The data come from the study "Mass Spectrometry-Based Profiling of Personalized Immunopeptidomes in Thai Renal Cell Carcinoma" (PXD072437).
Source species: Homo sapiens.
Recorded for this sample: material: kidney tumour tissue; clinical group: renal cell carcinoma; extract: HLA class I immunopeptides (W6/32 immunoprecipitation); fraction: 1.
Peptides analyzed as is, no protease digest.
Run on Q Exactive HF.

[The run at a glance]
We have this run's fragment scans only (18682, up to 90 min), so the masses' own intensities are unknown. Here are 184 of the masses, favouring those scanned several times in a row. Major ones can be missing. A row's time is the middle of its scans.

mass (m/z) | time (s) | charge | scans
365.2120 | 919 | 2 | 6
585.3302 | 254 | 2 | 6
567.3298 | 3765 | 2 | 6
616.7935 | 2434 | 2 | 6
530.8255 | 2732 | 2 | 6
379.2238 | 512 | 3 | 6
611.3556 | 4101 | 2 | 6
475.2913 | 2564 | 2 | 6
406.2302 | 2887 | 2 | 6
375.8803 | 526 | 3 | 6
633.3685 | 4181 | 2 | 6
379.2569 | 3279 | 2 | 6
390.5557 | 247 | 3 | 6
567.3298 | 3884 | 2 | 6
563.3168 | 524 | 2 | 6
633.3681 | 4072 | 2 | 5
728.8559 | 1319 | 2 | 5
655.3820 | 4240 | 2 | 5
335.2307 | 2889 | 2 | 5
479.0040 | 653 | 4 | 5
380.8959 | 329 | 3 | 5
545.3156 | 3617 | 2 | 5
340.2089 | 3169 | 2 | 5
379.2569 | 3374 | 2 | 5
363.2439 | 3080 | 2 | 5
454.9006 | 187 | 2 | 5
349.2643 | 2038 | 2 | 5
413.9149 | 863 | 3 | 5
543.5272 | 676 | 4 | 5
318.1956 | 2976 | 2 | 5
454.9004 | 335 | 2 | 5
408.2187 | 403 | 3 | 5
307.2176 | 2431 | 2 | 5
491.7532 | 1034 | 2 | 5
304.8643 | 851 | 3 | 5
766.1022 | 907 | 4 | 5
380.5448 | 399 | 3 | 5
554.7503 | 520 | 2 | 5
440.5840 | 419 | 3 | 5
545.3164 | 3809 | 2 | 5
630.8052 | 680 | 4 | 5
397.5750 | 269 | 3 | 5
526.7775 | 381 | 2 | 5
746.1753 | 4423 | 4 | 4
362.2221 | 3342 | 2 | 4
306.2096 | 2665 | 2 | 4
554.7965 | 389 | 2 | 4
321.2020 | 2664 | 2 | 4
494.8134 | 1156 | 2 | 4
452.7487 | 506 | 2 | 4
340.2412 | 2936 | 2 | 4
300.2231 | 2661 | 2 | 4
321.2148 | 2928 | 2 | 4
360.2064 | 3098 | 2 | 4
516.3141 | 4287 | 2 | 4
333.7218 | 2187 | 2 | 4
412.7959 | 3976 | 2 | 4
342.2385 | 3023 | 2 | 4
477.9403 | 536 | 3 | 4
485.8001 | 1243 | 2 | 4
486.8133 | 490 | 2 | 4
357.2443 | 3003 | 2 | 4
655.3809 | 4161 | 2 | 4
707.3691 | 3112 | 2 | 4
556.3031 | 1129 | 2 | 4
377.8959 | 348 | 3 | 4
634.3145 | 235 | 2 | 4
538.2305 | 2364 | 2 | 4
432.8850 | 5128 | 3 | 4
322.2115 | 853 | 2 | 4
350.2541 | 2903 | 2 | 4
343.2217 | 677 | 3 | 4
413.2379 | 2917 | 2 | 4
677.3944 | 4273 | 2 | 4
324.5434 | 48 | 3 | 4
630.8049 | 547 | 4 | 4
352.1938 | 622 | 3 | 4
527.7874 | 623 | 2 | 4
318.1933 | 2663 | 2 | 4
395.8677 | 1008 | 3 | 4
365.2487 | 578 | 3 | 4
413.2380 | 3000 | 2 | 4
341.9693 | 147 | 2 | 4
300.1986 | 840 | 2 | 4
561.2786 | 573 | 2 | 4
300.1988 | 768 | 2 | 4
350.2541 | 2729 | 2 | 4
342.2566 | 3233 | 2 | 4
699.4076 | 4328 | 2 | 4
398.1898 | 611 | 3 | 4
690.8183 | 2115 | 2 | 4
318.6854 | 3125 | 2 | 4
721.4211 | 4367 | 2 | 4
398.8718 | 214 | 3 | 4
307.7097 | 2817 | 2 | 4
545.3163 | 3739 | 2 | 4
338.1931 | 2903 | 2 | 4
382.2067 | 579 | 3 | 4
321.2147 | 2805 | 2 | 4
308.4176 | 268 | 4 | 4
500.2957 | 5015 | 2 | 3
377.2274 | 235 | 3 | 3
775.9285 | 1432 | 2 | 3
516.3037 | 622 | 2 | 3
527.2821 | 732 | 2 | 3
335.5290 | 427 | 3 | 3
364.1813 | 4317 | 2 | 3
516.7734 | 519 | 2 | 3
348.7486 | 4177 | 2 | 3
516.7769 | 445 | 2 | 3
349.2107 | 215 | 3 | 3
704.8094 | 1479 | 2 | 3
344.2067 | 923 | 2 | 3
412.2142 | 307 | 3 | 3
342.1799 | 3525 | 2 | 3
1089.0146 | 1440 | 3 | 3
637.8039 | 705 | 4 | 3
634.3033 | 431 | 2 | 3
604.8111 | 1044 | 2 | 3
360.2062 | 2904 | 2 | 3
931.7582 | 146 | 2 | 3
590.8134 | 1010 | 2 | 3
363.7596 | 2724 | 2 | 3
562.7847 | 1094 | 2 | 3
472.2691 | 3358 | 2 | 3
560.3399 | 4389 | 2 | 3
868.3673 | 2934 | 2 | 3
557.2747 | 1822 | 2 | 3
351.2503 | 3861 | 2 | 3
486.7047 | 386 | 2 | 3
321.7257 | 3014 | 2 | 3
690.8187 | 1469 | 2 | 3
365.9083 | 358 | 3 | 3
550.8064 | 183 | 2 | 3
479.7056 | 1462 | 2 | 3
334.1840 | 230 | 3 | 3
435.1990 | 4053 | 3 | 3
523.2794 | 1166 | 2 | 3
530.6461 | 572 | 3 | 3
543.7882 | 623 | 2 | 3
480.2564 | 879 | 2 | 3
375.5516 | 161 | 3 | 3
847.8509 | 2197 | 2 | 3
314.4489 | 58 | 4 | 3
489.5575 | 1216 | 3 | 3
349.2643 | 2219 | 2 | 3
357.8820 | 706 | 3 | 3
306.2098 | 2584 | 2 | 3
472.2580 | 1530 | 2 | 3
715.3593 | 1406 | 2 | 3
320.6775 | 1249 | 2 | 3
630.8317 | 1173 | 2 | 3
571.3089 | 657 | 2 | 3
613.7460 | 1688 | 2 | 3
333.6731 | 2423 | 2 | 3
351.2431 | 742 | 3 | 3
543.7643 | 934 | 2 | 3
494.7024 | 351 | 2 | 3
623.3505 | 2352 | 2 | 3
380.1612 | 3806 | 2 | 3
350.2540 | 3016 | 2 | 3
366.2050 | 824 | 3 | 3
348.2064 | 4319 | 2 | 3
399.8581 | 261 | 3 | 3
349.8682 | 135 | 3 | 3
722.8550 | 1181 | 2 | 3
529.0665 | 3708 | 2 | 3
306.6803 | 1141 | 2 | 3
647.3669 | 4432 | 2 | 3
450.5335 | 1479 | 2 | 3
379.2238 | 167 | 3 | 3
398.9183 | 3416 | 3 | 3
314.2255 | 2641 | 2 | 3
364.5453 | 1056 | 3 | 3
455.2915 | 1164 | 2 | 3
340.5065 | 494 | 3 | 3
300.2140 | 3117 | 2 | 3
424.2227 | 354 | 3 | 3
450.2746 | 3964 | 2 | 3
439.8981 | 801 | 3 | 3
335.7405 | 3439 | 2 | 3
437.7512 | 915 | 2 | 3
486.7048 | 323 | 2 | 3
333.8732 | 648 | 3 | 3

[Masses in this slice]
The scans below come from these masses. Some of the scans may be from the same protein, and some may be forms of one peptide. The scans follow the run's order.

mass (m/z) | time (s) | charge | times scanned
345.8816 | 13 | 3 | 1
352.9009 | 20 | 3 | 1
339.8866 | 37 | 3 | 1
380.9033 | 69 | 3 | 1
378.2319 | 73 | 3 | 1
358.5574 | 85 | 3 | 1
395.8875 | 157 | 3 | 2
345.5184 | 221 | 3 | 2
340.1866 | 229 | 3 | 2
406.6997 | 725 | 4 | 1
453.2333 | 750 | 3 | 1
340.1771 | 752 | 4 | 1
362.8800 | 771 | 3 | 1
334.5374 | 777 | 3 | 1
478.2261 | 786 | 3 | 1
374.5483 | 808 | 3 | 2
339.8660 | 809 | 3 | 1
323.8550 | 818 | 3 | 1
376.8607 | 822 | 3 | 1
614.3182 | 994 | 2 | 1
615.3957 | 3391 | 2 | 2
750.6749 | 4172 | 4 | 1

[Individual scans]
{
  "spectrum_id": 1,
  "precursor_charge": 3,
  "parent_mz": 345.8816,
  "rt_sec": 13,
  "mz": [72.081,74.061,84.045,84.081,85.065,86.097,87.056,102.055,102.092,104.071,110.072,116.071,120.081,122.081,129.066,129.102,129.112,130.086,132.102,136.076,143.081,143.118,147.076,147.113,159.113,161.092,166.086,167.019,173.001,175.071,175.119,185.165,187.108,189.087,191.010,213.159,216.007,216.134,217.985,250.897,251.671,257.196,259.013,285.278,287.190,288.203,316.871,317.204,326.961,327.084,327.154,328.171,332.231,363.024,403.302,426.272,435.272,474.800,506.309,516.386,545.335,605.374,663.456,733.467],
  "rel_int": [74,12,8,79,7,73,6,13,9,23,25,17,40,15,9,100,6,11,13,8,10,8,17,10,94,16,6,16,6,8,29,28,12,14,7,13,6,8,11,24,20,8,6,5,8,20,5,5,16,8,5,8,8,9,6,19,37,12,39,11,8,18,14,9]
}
Fragment assignments: 175.119 is y1, 288.203 is y2, 435.272 is y3, 506.309 is y4, 605.374 is y5, 733.467 is y6, 474.800 is y8^2+, 316.871 is y8^3+, 175.071 is b2, 216.134 is b4^2+, 143.081 is b3-H2O^2+, 147.076 is a2, 72.081 is imm V, 84.081 is imm K-NH3, 86.097 is imm L/I, 120.081 is imm F, 129.112 is imm R, 317.204 is y8^3+ isotope
Proposed peptide: SSKKVAFLR (prob. 99%)
Protein: 28S rRNA (cytosine(4447)-C(5))-methyltransferase (NOP2, P46087)

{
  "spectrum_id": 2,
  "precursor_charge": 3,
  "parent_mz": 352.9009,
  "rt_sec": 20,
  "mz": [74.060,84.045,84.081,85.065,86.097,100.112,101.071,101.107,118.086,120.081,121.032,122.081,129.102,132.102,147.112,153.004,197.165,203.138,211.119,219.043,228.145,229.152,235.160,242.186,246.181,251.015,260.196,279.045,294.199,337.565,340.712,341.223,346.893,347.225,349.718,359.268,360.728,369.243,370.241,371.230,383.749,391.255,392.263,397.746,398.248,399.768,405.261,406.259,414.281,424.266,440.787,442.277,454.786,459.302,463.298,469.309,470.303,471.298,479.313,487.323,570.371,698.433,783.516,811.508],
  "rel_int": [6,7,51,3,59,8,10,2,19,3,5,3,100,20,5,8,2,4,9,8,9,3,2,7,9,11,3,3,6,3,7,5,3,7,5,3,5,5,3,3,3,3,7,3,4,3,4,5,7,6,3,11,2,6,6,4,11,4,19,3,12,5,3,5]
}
Fragment assignments: 118.086 is y1, 246.181 is y2, 359.268 is y3, 487.323 is y4, 228.145 is b2, 442.277 is b4, 570.371 is b5, 698.433 is b6, 349.718 is b6^2+, 811.508 is b7, 406.259 is b7^2+, 470.303 is b8^2+, 229.152 is y2-NH3, 469.309 is y4-H2O, 211.119 is b2-NH3, 424.266 is b4-H2O, 340.712 is b6-H2O^2+, 397.746 is b7-NH3^2+, 414.281 is a4, 783.516 is a7, 346.893 is prec-H2O^3+, 347.225 is prec-NH3^3+, 370.241 is KQL internal, 74.060 is imm T, 84.045 is imm Q-NH3, 84.081 is imm K-NH3, 86.097 is imm L/I, 101.071 is imm Q, 101.107 is imm K
Proposed peptide: ARLTKQLKV (prob. 99%)
Protein: Cell division cycle and apoptosis regulator protein 1 (CCAR1, Q8IX12)

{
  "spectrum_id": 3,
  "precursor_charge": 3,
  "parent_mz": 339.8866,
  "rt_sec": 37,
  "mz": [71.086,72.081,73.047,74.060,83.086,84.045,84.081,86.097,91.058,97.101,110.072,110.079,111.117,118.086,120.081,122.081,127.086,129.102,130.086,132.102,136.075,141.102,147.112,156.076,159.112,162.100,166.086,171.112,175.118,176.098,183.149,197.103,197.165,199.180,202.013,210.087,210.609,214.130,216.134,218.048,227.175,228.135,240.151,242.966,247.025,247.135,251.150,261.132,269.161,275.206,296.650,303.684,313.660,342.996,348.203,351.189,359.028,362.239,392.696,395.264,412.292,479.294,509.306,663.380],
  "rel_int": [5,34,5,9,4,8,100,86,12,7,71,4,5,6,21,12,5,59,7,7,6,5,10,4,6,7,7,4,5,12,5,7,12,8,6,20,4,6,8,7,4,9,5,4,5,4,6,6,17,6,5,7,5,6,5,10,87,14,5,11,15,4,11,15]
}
Fragment assignments: 147.112 is y1, 74.060 is y1^2+, 275.206 is y2, 362.239 is y3, 509.306 is y4, 303.684 is y5^2+, 663.380 is y6, 412.292 is b4, 129.102 is y1-H2O, 130.086 is y1-NH3, 395.264 is b4-NH3, 84.081 is imm K-NH3, 86.097 is imm L/I, 120.081 is imm F
Proposed peptide: KIIGPFSKK (prob. 99%)
Protein: Cytosolic carboxypeptidase 1 (AGTPBP1, Q9UPW5)

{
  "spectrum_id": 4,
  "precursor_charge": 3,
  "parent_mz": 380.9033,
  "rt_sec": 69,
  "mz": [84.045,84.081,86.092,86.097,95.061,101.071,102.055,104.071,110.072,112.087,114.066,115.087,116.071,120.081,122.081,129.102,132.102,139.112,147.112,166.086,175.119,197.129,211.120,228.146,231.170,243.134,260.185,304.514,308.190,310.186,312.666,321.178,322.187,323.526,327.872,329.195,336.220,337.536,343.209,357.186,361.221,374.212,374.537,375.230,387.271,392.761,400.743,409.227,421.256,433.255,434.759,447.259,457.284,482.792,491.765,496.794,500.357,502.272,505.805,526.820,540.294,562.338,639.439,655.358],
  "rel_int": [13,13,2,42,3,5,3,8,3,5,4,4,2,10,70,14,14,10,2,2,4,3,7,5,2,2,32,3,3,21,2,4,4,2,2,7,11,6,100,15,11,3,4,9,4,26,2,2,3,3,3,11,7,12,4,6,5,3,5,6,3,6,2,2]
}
Fragment assignments: 132.102 is y1, 231.170 is y2, 387.271 is y3, 500.357 is y4, 392.761 is y6^2+, 457.284 is y7^2+, 228.146 is b2, 357.186 is b3, 321.178 is b5^2+, 639.439 is y5-NH3, 526.820 is y8-NH3^2+, 211.120 is b2-NH3, 312.666 is b5-NH3^2+, 447.259 is b7-NH3^2+, 496.794 is b8-NH3^2+, 329.195 is a3, 375.230 is prec-NH3^3+, 84.045 is imm E-H2O, 86.097 is imm L/I, 101.071 is imm Q, 102.055 is imm E, 112.087 is imm R-NH3
Proposed peptide: AREQRLRVL (prob. 99%)
Protein: Elongin-A (ELOA, Q14241)

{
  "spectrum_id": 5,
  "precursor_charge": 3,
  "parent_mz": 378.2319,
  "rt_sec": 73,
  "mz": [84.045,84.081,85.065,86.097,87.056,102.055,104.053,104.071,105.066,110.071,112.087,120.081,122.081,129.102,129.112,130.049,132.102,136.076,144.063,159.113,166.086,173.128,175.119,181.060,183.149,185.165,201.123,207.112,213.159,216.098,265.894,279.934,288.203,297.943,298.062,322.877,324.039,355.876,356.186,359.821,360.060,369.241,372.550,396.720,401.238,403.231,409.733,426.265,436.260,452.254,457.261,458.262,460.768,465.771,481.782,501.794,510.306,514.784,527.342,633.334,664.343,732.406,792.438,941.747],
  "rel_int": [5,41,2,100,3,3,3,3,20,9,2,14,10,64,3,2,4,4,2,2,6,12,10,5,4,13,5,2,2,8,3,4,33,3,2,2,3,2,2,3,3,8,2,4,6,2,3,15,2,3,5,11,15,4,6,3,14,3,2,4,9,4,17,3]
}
Fragment assignments: 175.119 is y1, 288.203 is y2, 403.231 is y3, 664.343 is y5, 792.438 is y6, 396.720 is y6^2+, 460.768 is y7^2+, 510.306 is y8^2+, 213.159 is b2, 452.254 is y7-NH3^2+, 501.794 is y8-NH3^2+, 185.165 is a2, 84.081 is imm K-NH3, 86.097 is imm L/I, 87.056 is imm N, 112.087 is imm R-NH3, 120.081 is imm F, 129.112 is imm R
Proposed peptide: IVKKNFDLR (prob. 99%)
Protein: S-adenosylmethionine synthase isoform type-2 (MAT2A, P31153)

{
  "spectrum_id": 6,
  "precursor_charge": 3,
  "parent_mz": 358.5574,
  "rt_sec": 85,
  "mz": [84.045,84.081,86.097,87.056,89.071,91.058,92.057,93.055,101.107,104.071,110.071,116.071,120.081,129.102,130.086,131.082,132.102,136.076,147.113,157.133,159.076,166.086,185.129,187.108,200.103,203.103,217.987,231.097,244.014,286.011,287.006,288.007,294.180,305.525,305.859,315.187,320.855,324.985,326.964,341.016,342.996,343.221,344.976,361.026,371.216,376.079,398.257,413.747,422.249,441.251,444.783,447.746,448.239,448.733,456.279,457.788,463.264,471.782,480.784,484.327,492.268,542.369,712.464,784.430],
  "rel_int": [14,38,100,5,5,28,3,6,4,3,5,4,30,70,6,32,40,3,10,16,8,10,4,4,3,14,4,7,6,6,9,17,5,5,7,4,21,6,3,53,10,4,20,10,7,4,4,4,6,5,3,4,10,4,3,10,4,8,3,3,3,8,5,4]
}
Fragment assignments: 132.102 is y1, 231.097 is b2, 422.249 is b7^2+, 471.782 is b8^2+, 456.279 is y4-H2O, 463.264 is b8-NH3^2+, 203.103 is a2, 84.045 is imm E-H2O, 84.081 is imm K-NH3, 86.097 is imm L/I, 101.107 is imm K
Proposed peptide: TEKKLKDVL (prob. 80%)
Protein: Myosin-9 (MYH9, P35579), if the peptide is right

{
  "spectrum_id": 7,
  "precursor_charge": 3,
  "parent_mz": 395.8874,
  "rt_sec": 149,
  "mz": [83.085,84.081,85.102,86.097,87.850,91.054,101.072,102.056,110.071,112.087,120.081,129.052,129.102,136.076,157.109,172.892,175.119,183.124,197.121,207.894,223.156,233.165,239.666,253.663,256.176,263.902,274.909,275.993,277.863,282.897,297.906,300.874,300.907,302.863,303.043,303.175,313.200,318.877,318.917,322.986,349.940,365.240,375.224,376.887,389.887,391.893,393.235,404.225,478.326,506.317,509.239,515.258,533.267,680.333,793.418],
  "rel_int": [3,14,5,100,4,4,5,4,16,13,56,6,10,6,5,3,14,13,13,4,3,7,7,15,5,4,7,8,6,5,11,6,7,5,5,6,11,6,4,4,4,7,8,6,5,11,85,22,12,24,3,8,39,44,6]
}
Fragment assignments: 175.119 is y1, 303.175 is y2, 404.225 is y3, 533.267 is y4, 680.333 is y5, 793.418 is y6, 256.176 is b2, 393.235 is b3, 197.121 is b3^2+, 506.317 is b4, 253.663 is b4^2+, 157.109 is y1-H2O, 515.258 is y4-H2O, 120.081 is b2-NH3^2+, 375.224 is b3-H2O, 365.240 is a3, 478.326 is a4, 389.887 is prec-H2O^3+, 86.097 is imm L/I, 101.072 is imm Q, 102.056 is imm E, 110.071 is imm H, 112.087 is imm R-NH3
Proposed peptide: RVHLFETQR (prob. 99%)
Protein: Roquin-2 (RC3H2, Q9HBD1)

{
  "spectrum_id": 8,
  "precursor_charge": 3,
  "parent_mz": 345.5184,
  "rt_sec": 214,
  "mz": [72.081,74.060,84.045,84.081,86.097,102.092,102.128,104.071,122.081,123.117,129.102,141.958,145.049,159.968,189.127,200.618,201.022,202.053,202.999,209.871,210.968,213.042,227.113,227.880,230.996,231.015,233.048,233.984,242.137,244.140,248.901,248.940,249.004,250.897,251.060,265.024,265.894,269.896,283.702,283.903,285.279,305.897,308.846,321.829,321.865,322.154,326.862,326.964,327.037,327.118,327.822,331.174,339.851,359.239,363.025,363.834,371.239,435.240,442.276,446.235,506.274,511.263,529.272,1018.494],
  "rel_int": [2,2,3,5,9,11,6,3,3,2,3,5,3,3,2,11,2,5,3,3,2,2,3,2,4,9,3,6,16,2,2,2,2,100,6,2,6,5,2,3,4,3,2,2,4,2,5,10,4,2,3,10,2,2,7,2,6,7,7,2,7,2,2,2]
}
Fragment assignments: 322.154 is y2, 435.240 is y3, 506.274 is y4, 244.140 is b2, 331.174 is b3, 529.272 is b5, 371.239 is y3-CH4SO, 442.276 is y4-CH4SO, 227.113 is b2-NH3, 511.263 is b5-H2O, 74.060 is imm T, 86.097 is imm L/I
Proposed peptide: SRSPTALRM[Oxidation] (prob. 90%)
Protein: Very long chain fatty acid elongase 7 (ELOVL7, A1L3X0)

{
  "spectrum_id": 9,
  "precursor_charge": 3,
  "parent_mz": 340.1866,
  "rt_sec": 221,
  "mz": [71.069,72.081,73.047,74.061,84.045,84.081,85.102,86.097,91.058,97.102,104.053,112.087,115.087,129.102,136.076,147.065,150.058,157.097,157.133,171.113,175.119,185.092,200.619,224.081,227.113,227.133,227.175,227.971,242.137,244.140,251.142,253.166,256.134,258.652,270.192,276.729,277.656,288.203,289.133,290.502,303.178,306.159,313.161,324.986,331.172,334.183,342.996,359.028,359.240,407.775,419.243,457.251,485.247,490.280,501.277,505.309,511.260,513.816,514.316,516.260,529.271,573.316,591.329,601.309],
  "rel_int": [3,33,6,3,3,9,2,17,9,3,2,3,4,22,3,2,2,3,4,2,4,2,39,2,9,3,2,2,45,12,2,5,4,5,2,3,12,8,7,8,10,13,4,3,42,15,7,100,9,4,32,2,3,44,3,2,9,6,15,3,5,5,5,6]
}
Against scan 8, this peptide measures about 16.00 Da lighter. The peaks in common include that scan's b2, b3 and b5. Moved by the same mass: that scan's y2 to 306.159, y3 to 419.243, y4 to 490.280.
Fragment assignments: 150.058 is y1, 306.159 is y2, 419.243 is y3, 490.280 is y4, 591.329 is y5, 244.140 is b2, 331.172 is b3, 529.271 is b5, 289.133 is y2-NH3, 573.316 is y5-H2O, 457.251 is y8-H2O^2+, 227.113 is b2-NH3, 313.161 is b3-H2O, 511.260 is b5-H2O, 256.134 is b5-H2O^2+, 303.178 is a3, 501.277 is a5, 334.183 is prec-H2O^3+, 74.061 is imm T, 86.097 is imm L/I, 104.053 is imm M, 112.087 is imm R-NH3
Proposed peptide: SRSPTALRM (prob. 99%)
Protein: Very long chain fatty acid elongase 7 (ELOVL7, A1L3X0)

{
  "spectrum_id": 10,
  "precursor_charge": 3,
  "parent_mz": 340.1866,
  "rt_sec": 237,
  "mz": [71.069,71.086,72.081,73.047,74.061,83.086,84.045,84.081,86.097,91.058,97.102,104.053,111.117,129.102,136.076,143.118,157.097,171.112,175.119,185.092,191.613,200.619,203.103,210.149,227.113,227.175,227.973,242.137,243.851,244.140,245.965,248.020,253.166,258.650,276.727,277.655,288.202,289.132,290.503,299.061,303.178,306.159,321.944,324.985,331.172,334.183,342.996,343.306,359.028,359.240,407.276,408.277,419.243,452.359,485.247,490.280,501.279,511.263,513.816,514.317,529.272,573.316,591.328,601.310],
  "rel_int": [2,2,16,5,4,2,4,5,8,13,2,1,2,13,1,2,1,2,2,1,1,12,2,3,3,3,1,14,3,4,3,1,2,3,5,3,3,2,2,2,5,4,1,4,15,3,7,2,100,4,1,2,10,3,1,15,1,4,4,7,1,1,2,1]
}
The same precursor as scan 9 and at about the same time. Shared peaks include scan 9's b2, b3, b5, y2, y3, y4 and y5.
Fragment assignments: 306.159 is y2, 419.243 is y3, 490.280 is y4, 591.328 is y5, 244.140 is b2, 331.172 is b3, 529.272 is b5, 289.132 is y2-NH3, 573.316 is y5-H2O, 227.113 is b2-NH3, 511.263 is b5-H2O, 303.178 is a3, 501.279 is a5, 334.183 is prec-H2O^3+, 74.061 is imm T, 86.097 is imm L/I, 104.053 is imm M
Proposed peptide: SRSPTALRM (prob. 99%)
Protein: Very long chain fatty acid elongase 7 (ELOVL7, A1L3X0)

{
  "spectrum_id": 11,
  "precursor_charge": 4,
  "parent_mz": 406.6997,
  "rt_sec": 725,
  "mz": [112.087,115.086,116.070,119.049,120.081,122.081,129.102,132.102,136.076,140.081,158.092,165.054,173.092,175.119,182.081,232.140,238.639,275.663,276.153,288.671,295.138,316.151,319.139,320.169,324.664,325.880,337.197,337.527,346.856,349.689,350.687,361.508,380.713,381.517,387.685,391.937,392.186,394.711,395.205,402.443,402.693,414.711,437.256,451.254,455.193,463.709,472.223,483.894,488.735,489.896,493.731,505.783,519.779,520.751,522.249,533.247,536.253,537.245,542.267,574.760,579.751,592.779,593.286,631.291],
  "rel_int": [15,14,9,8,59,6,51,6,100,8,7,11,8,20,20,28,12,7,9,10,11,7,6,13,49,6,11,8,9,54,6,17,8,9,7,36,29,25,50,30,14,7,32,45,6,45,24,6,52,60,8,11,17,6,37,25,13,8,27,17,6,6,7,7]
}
Fragment assignments: 175.119 is y1, 232.140 is y2, 395.205 is y3, 542.267 is y4, 349.689 is y5^2+, 488.735 is y7^2+, 574.760 is y9^2+, 489.896 is y11^3+, 320.169 is b2, 238.639 is b3^2+, 324.664 is b5^2+, 463.709 is b7^2+, 361.508 is b8^3+, 483.894 is b11^3+, 158.092 is y1-NH3, 537.245 is y8-H2O^2+, 631.291 is b5-NH3, 316.151 is b5-NH3^2+, 455.193 is b7-NH3^2+, 533.247 is b8-NH3^2+, 402.443 is prec-NH3^4+, 112.087 is imm R-NH3, 120.081 is imm F, 136.076 is imm Y, 402.693 is prec-NH3^4+ isotope
Proposed peptide: RYRGDYDRFYGR (prob. 99%)
Protein: Heterogeneous nuclear ribonucleoprotein U-like protein 2 (HNRNPUL2, Q1KMD3)

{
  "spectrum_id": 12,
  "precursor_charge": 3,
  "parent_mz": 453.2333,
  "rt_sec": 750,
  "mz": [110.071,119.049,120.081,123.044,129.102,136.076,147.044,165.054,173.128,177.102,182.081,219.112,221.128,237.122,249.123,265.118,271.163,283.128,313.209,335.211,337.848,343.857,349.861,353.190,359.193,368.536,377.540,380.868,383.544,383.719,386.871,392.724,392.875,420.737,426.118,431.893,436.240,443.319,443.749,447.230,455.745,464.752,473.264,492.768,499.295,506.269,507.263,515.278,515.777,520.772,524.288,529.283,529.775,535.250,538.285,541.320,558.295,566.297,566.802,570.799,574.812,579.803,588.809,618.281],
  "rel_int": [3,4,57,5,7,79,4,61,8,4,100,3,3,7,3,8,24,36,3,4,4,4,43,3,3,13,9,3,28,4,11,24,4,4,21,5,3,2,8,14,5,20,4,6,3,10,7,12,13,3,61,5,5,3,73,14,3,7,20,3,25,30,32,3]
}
Fragment assignments: 182.081 is y1, 283.128 is y2, 313.209 is b2, 541.320 is b4, 271.163 is b4^2+, 335.211 is b5^2+, 392.724 is b6^2+, 436.240 is b7^2+, 464.752 is b8^2+, 538.285 is b9^2+, 588.809 is b10^2+, 265.118 is y2-H2O, 524.288 is b4-NH3, 383.719 is b6-H2O^2+, 455.745 is b8-H2O^2+, 529.283 is b9-H2O^2+, 529.775 is b9-NH3^2+, 579.803 is b10-H2O^2+, 447.230 is prec-H2O^3+, 221.128 is FT-CO internal, 249.123 is FT internal, 120.081 is imm F, 136.076 is imm Y
Proposed peptide: RRLDKDSGFTY (prob. 99%)
Protein: SNF-related serine/threonine-protein kinase (SNRK, Q9NRH2)

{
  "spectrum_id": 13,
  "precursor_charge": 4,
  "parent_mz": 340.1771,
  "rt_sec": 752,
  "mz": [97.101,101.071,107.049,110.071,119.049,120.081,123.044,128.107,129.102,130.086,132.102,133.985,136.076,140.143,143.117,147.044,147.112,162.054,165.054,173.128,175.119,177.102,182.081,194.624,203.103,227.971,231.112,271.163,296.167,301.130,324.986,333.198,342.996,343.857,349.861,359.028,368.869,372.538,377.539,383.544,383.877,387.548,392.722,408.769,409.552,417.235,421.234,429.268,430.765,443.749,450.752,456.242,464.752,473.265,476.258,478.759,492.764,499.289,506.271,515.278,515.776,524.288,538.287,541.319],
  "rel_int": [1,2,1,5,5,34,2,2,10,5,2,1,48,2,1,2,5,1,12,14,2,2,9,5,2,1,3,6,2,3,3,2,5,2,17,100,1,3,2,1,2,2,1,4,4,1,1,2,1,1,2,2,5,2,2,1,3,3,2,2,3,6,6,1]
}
The same neutral mass as scan 12, at another charge and at about the same time. Shared peaks include that scan's b4, b4^2+, b6^2+, b8^2+, b9^2+ and y1.
Fragment assignments: 182.081 is y1, 541.319 is b4, 271.163 is b4^2+, 392.722 is b6^2+, 464.752 is b8^2+, 538.287 is b9^2+, 524.288 is b4-NH3, 456.242 is b8-NH3^2+, 120.081 is imm F, 136.076 is imm Y
Proposed peptide: RRLDKDSGFTY (prob. 99%)
Protein: SNF-related serine/threonine-protein kinase (SNRK, Q9NRH2)

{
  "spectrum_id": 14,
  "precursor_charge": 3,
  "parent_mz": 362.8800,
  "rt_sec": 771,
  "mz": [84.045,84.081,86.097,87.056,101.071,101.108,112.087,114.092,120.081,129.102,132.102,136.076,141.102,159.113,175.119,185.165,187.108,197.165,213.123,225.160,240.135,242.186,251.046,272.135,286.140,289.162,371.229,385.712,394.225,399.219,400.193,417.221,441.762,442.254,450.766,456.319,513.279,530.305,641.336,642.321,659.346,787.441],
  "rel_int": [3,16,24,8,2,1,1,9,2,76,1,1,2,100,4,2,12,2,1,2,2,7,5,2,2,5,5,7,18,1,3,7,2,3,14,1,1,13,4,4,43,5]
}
Fragment assignments: 175.119 is y1, 289.162 is y2, 417.221 is y3, 530.305 is y4, 659.346 is y5, 787.441 is y6, 394.225 is y6^2+, 450.766 is y7^2+, 187.108 is b2, 272.135 is y2-NH3, 400.193 is y3-NH3, 513.279 is y4-NH3, 641.336 is y5-H2O, 642.321 is y5-NH3, 385.712 is y6-NH3^2+, 441.762 is y7-H2O^2+, 442.254 is y7-NH3^2+, 159.113 is a2, 242.186 is LK internal, 371.229 is LKE internal, 84.045 is imm E-H2O, 84.081 is imm K-NH3, 86.097 is imm L/I, 87.056 is imm N, 101.071 is imm Q, 101.108 is imm K, 112.087 is imm R-NH3
Proposed peptide: SVLKELQNR (prob. 99%)
Protein: Nucleolar pre-ribosomal-associated protein 1 (URB1, O60287)

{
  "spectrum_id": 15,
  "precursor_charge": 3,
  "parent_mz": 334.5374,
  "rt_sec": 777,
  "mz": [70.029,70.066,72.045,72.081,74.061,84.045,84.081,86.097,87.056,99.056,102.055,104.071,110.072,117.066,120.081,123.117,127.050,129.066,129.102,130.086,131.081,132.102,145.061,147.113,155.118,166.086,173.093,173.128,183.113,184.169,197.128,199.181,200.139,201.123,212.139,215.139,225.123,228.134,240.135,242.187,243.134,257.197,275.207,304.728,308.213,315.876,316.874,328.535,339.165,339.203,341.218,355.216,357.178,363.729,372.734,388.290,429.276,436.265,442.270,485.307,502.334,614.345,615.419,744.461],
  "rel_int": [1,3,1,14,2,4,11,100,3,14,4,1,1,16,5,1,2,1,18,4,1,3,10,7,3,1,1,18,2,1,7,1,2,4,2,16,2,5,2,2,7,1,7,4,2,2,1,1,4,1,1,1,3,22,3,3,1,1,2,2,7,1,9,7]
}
Fragment assignments: 147.113 is y1, 74.061 is y1^2+, 275.207 is y2, 388.290 is y3, 502.334 is y4, 615.419 is y5, 308.213 is y5^2+, 744.461 is y6, 372.734 is y6^2+, 429.276 is y7^2+, 145.061 is b2, 129.102 is y1-H2O, 130.086 is y1-NH3, 257.197 is y2-H2O, 485.307 is y4-NH3, 363.729 is y6-H2O^2+, 127.050 is b2-H2O, 240.135 is b3-H2O, 117.066 is a2, 328.535 is prec-H2O^3+, 173.128 is SI-CO internal, 183.113 is SI-H2O internal, 200.139 is IN-CO internal, 201.123 is SI internal, 215.139 is IE-CO internal, 225.123 is IE-H2O internal, 228.134 is IN internal, 242.187 is IK internal, 243.134 is IE internal, 339.165 is EIN-H2O internal, 341.218 is INI internal, 357.178 is EIN internal, 84.045 is imm E-H2O, 84.081 is imm K-NH3, 86.097 is imm L/I, 87.056 is imm N, 102.055 is imm E
Proposed peptide: GSIEINIKK (prob. 99%)
Protein: LIM and calponin homology domains-containing protein 1 (LIMCH1, Q9UPQ0)

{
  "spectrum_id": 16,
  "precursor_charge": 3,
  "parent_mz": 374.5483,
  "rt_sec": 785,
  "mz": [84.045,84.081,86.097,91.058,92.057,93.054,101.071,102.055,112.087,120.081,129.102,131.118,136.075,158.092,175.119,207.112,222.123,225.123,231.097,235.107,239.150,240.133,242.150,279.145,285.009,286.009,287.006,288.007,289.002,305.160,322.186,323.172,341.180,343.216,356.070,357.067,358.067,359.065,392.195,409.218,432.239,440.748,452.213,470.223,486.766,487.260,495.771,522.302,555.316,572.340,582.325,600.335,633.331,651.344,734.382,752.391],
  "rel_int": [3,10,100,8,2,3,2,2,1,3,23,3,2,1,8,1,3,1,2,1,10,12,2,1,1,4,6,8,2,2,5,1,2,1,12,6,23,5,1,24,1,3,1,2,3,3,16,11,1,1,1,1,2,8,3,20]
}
Fragment assignments: 175.119 is y1, 322.186 is y2, 409.218 is y3, 522.302 is y4, 651.344 is y5, 752.391 is y6, 440.748 is y7^2+, 242.150 is b2, 600.335 is b5, 158.092 is y1-NH3, 305.160 is y2-NH3, 392.195 is y3-NH3, 633.331 is y5-H2O, 734.382 is y6-H2O, 432.239 is y7-NH3^2+, 495.771 is y8-H2O^2+, 225.123 is b2-NH3, 582.325 is b5-H2O, 572.340 is a5, 207.112 is SF-CO internal, 231.097 is TE internal, 235.107 is SF internal, 84.045 is imm E-H2O, 84.081 is imm K-NH3, 86.097 is imm L/I, 101.071 is imm Q, 102.055 is imm E, 112.087 is imm R-NH3, 120.081 is imm F
Proposed peptide: IQKTEISFR (prob. 99%)
Protein: Sodium/potassium-transporting ATPase subunit beta-1 (ATP1B1, P05026)

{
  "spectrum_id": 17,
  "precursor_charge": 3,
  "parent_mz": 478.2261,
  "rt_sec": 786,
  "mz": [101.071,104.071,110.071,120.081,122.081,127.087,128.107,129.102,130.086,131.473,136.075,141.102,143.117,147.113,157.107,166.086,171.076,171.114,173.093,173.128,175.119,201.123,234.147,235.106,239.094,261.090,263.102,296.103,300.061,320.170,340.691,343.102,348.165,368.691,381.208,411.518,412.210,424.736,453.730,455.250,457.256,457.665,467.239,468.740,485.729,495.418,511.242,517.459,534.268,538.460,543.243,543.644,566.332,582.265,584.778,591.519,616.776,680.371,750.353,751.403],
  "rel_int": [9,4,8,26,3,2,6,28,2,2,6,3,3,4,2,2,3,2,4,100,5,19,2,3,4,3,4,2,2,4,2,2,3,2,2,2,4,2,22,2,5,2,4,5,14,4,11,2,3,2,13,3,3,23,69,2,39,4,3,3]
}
Fragment assignments: 175.119 is y1, 368.691 is y6^2+, 412.210 is y7^2+, 485.729 is y8^2+, 543.243 is y9^2+, 616.776 is y10^2+, 411.518 is y10^3+, 201.123 is b2, 157.107 is y1-H2O, 320.170 is y2-H2O, 453.730 is y8-CH4SO^2+, 511.242 is y9-CH4SO^2+, 584.778 is y10-CH4SO^2+, 173.128 is a2, 235.106 is FD-CO internal, 263.102 is FD internal, 101.071 is imm Q, 120.081 is imm F, 136.075 is imm Y
Proposed peptide: TVFDM[Oxidation]SGQGRYR (prob. 99%)
Protein: ADP-ribosylation factor-like protein 6 (ARL6, Q9H0F7)

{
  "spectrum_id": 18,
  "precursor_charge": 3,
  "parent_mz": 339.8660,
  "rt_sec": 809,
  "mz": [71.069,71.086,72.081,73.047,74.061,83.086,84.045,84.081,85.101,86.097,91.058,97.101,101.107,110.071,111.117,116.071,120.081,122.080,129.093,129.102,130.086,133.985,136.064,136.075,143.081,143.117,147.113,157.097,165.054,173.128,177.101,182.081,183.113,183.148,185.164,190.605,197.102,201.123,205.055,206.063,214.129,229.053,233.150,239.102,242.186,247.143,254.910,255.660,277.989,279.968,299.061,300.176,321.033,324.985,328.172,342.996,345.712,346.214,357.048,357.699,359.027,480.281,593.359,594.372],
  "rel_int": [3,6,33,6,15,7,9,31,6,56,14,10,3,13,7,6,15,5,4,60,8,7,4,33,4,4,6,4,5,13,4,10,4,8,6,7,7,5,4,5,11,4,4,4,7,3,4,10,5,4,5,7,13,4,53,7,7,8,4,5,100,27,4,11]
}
Fragment assignments: 182.081 is y1, 239.102 is y2, 480.281 is y4, 593.359 is y5, 345.712 is y6^2+, 214.129 is b2, 328.172 is b3, 197.102 is b2-NH3, 300.176 is a3, 84.081 is imm K-NH3, 86.097 is imm L/I, 101.107 is imm K, 136.075 is imm Y
Proposed peptide: GRNPIKIGY (prob. 99%)
Protein: Putative RNA-binding protein 15B (RBM15B, Q8NDT2)

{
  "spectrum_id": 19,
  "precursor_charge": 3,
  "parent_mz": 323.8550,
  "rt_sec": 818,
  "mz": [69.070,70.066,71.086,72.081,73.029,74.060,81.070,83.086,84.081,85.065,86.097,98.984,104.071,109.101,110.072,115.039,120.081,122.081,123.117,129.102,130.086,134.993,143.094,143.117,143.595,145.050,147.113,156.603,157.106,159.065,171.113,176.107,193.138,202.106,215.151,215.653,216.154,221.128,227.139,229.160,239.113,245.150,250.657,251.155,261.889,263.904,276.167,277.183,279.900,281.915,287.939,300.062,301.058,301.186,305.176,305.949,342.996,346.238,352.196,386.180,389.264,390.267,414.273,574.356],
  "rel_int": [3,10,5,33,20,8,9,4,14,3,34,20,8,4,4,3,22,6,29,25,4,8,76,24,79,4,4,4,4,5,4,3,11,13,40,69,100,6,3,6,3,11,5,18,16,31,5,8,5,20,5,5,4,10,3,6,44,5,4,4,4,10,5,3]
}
Fragment assignments: 147.113 is y1, 74.060 is y1^2+, 301.186 is y3, 414.273 is y4, 276.167 is y5^2+, 171.113 is b2, 129.102 is y1-H2O, 130.086 is y1-NH3, 143.117 is a2, 70.066 is imm P, 72.081 is imm V, 84.081 is imm K-NH3, 86.097 is imm L/I, 110.072 is imm H, 120.081 is imm F
Proposed peptide: AVFTHLPGK (prob. 95%)
Protein: Exocyst complex component 6B (EXOC6B, Q9Y2D4)

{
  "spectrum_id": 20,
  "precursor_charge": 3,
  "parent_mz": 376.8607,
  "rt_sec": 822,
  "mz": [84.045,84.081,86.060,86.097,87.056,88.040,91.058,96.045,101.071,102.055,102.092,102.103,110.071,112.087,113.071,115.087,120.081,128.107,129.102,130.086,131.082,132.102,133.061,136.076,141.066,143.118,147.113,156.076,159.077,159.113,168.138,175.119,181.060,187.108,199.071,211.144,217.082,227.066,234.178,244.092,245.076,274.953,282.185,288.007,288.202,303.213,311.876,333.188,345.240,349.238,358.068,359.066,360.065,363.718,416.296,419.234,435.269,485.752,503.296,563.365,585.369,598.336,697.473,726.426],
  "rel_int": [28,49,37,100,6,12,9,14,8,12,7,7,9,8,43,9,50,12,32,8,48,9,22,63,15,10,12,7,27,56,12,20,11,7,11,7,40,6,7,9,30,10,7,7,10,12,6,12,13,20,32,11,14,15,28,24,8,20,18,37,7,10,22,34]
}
Fragment assignments: 147.113 is y1, 303.213 is y2, 416.296 is y3, 563.365 is y4, 282.185 is y4^2+, 726.426 is y5, 363.718 is y5^2+, 485.752 is y7^2+, 159.077 is b2, 129.102 is y1-H2O, 130.086 is y1-NH3, 419.234 is y6-H2O^2+, 141.066 is b2-H2O, 131.082 is a2, 84.045 is imm E-H2O, 84.081 is imm K-NH3, 86.097 is imm L/I, 88.040 is imm D, 102.055 is imm E, 112.087 is imm R-NH3, 120.081 is imm F, 136.076 is imm Y
Proposed peptide: GTDEYFIRK (prob. 99%)
Protein: Acetylcholine receptor subunit beta (CHRNB1, P11230)

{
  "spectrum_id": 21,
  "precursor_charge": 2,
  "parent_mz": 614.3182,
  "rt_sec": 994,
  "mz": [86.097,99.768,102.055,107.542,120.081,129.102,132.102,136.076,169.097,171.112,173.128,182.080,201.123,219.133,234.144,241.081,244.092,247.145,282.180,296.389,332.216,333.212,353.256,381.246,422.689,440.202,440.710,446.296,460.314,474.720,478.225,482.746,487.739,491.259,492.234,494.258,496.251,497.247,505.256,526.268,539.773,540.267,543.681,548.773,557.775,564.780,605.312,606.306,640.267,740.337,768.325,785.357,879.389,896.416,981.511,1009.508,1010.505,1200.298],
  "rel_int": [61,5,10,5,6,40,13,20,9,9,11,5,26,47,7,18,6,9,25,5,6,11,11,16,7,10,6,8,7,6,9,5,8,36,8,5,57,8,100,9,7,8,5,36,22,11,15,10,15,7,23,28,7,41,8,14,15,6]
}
Fragment assignments: 132.102 is y1, 219.133 is y2, 332.216 is y3, 460.314 is y4, 241.081 is b2, 640.267 is b5, 768.325 is b6, 896.416 is b7, 1009.508 is b8, 505.256 is b8^2+, 548.773 is b9^2+, 201.123 is y2-H2O, 879.389 is b7-NH3, 440.202 is b7-NH3^2+, 496.251 is b8-H2O^2+, 981.511 is a8, 605.312 is prec-H2O^2+, 244.092 is EN internal, 86.097 is imm L/I, 102.055 is imm E, 1010.505 is b8 isotope
Proposed peptide: [Gln->pyro-Glu]-QEENRQKLSL (prob. 99%)
Protein: Myosin-9 (MYH9, P35579)

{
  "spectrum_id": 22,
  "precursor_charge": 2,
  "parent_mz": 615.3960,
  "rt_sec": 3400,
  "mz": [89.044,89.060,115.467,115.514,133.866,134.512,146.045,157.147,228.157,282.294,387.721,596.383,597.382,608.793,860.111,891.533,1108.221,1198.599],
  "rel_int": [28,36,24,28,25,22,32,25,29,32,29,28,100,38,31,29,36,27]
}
Fragment assignments: none made
Proposed peptide: not identified

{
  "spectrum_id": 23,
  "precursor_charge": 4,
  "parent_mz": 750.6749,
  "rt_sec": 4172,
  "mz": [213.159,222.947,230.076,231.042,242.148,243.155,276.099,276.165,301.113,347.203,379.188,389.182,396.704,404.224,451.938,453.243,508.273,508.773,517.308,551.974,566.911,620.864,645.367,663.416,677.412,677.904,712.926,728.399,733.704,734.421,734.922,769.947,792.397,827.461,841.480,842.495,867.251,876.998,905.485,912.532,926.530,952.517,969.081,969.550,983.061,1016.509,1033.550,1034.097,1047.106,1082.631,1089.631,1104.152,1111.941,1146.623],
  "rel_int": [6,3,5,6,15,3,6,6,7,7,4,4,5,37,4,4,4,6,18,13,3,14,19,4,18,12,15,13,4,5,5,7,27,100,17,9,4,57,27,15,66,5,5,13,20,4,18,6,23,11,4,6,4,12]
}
Fragment assignments: none made
Proposed peptide: unidentified

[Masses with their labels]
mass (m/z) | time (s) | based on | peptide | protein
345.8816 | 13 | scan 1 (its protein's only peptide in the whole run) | SSKKVAFLR | NOP2 (rests on one peptide)
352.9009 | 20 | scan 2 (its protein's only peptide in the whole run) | ARLTKQLKV | CCAR1 (rests on one peptide)
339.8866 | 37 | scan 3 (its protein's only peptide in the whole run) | KIIGPFSKK | AGTPBP1 (rests on one peptide)
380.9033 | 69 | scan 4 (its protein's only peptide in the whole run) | AREQRLRVL | ELOA (rests on one peptide)
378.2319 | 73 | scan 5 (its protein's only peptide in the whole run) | IVKKNFDLR | MAT2A (rests on one peptide)
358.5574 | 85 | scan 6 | TEKKLKDVL (uncertain) | MYH9, if the peptide is right
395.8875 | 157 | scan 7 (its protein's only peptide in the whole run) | RVHLFETQR | RC3H2 (rests on one peptide)
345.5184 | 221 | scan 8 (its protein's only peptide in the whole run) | SRSPTALRM[Oxidation] | ELOVL7 (rests on one peptide)
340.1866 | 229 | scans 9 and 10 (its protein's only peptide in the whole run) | SRSPTALRM | ELOVL7 (rests on one peptide)
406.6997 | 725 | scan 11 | RYRGDYDRFYGR | HNRNPUL2
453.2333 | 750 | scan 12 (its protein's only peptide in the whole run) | RRLDKDSGFTY | SNRK (rests on one peptide)
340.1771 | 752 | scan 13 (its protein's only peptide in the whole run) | RRLDKDSGFTY | SNRK (rests on one peptide)
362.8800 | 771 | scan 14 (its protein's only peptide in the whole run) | SVLKELQNR | URB1 (rests on one peptide)
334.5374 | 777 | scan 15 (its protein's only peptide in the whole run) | GSIEINIKK | LIMCH1 (rests on one peptide)
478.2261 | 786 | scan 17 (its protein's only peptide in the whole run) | TVFDM[Oxidation]SGQGRYR | ARL6 (rests on one peptide)
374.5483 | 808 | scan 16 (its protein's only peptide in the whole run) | IQKTEISFR | ATP1B1 (rests on one peptide)
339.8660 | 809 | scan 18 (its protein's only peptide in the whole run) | GRNPIKIGY | RBM15B (rests on one peptide)
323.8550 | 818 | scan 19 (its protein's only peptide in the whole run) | AVFTHLPGK | EXOC6B (rests on one peptide)
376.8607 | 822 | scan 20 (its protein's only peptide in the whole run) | GTDEYFIRK | CHRNB1 (rests on one peptide)
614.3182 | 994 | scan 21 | [Gln->pyro-Glu]-QEENRQKLSL | MYH9
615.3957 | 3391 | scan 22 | unknown | -
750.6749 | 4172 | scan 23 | unknown | -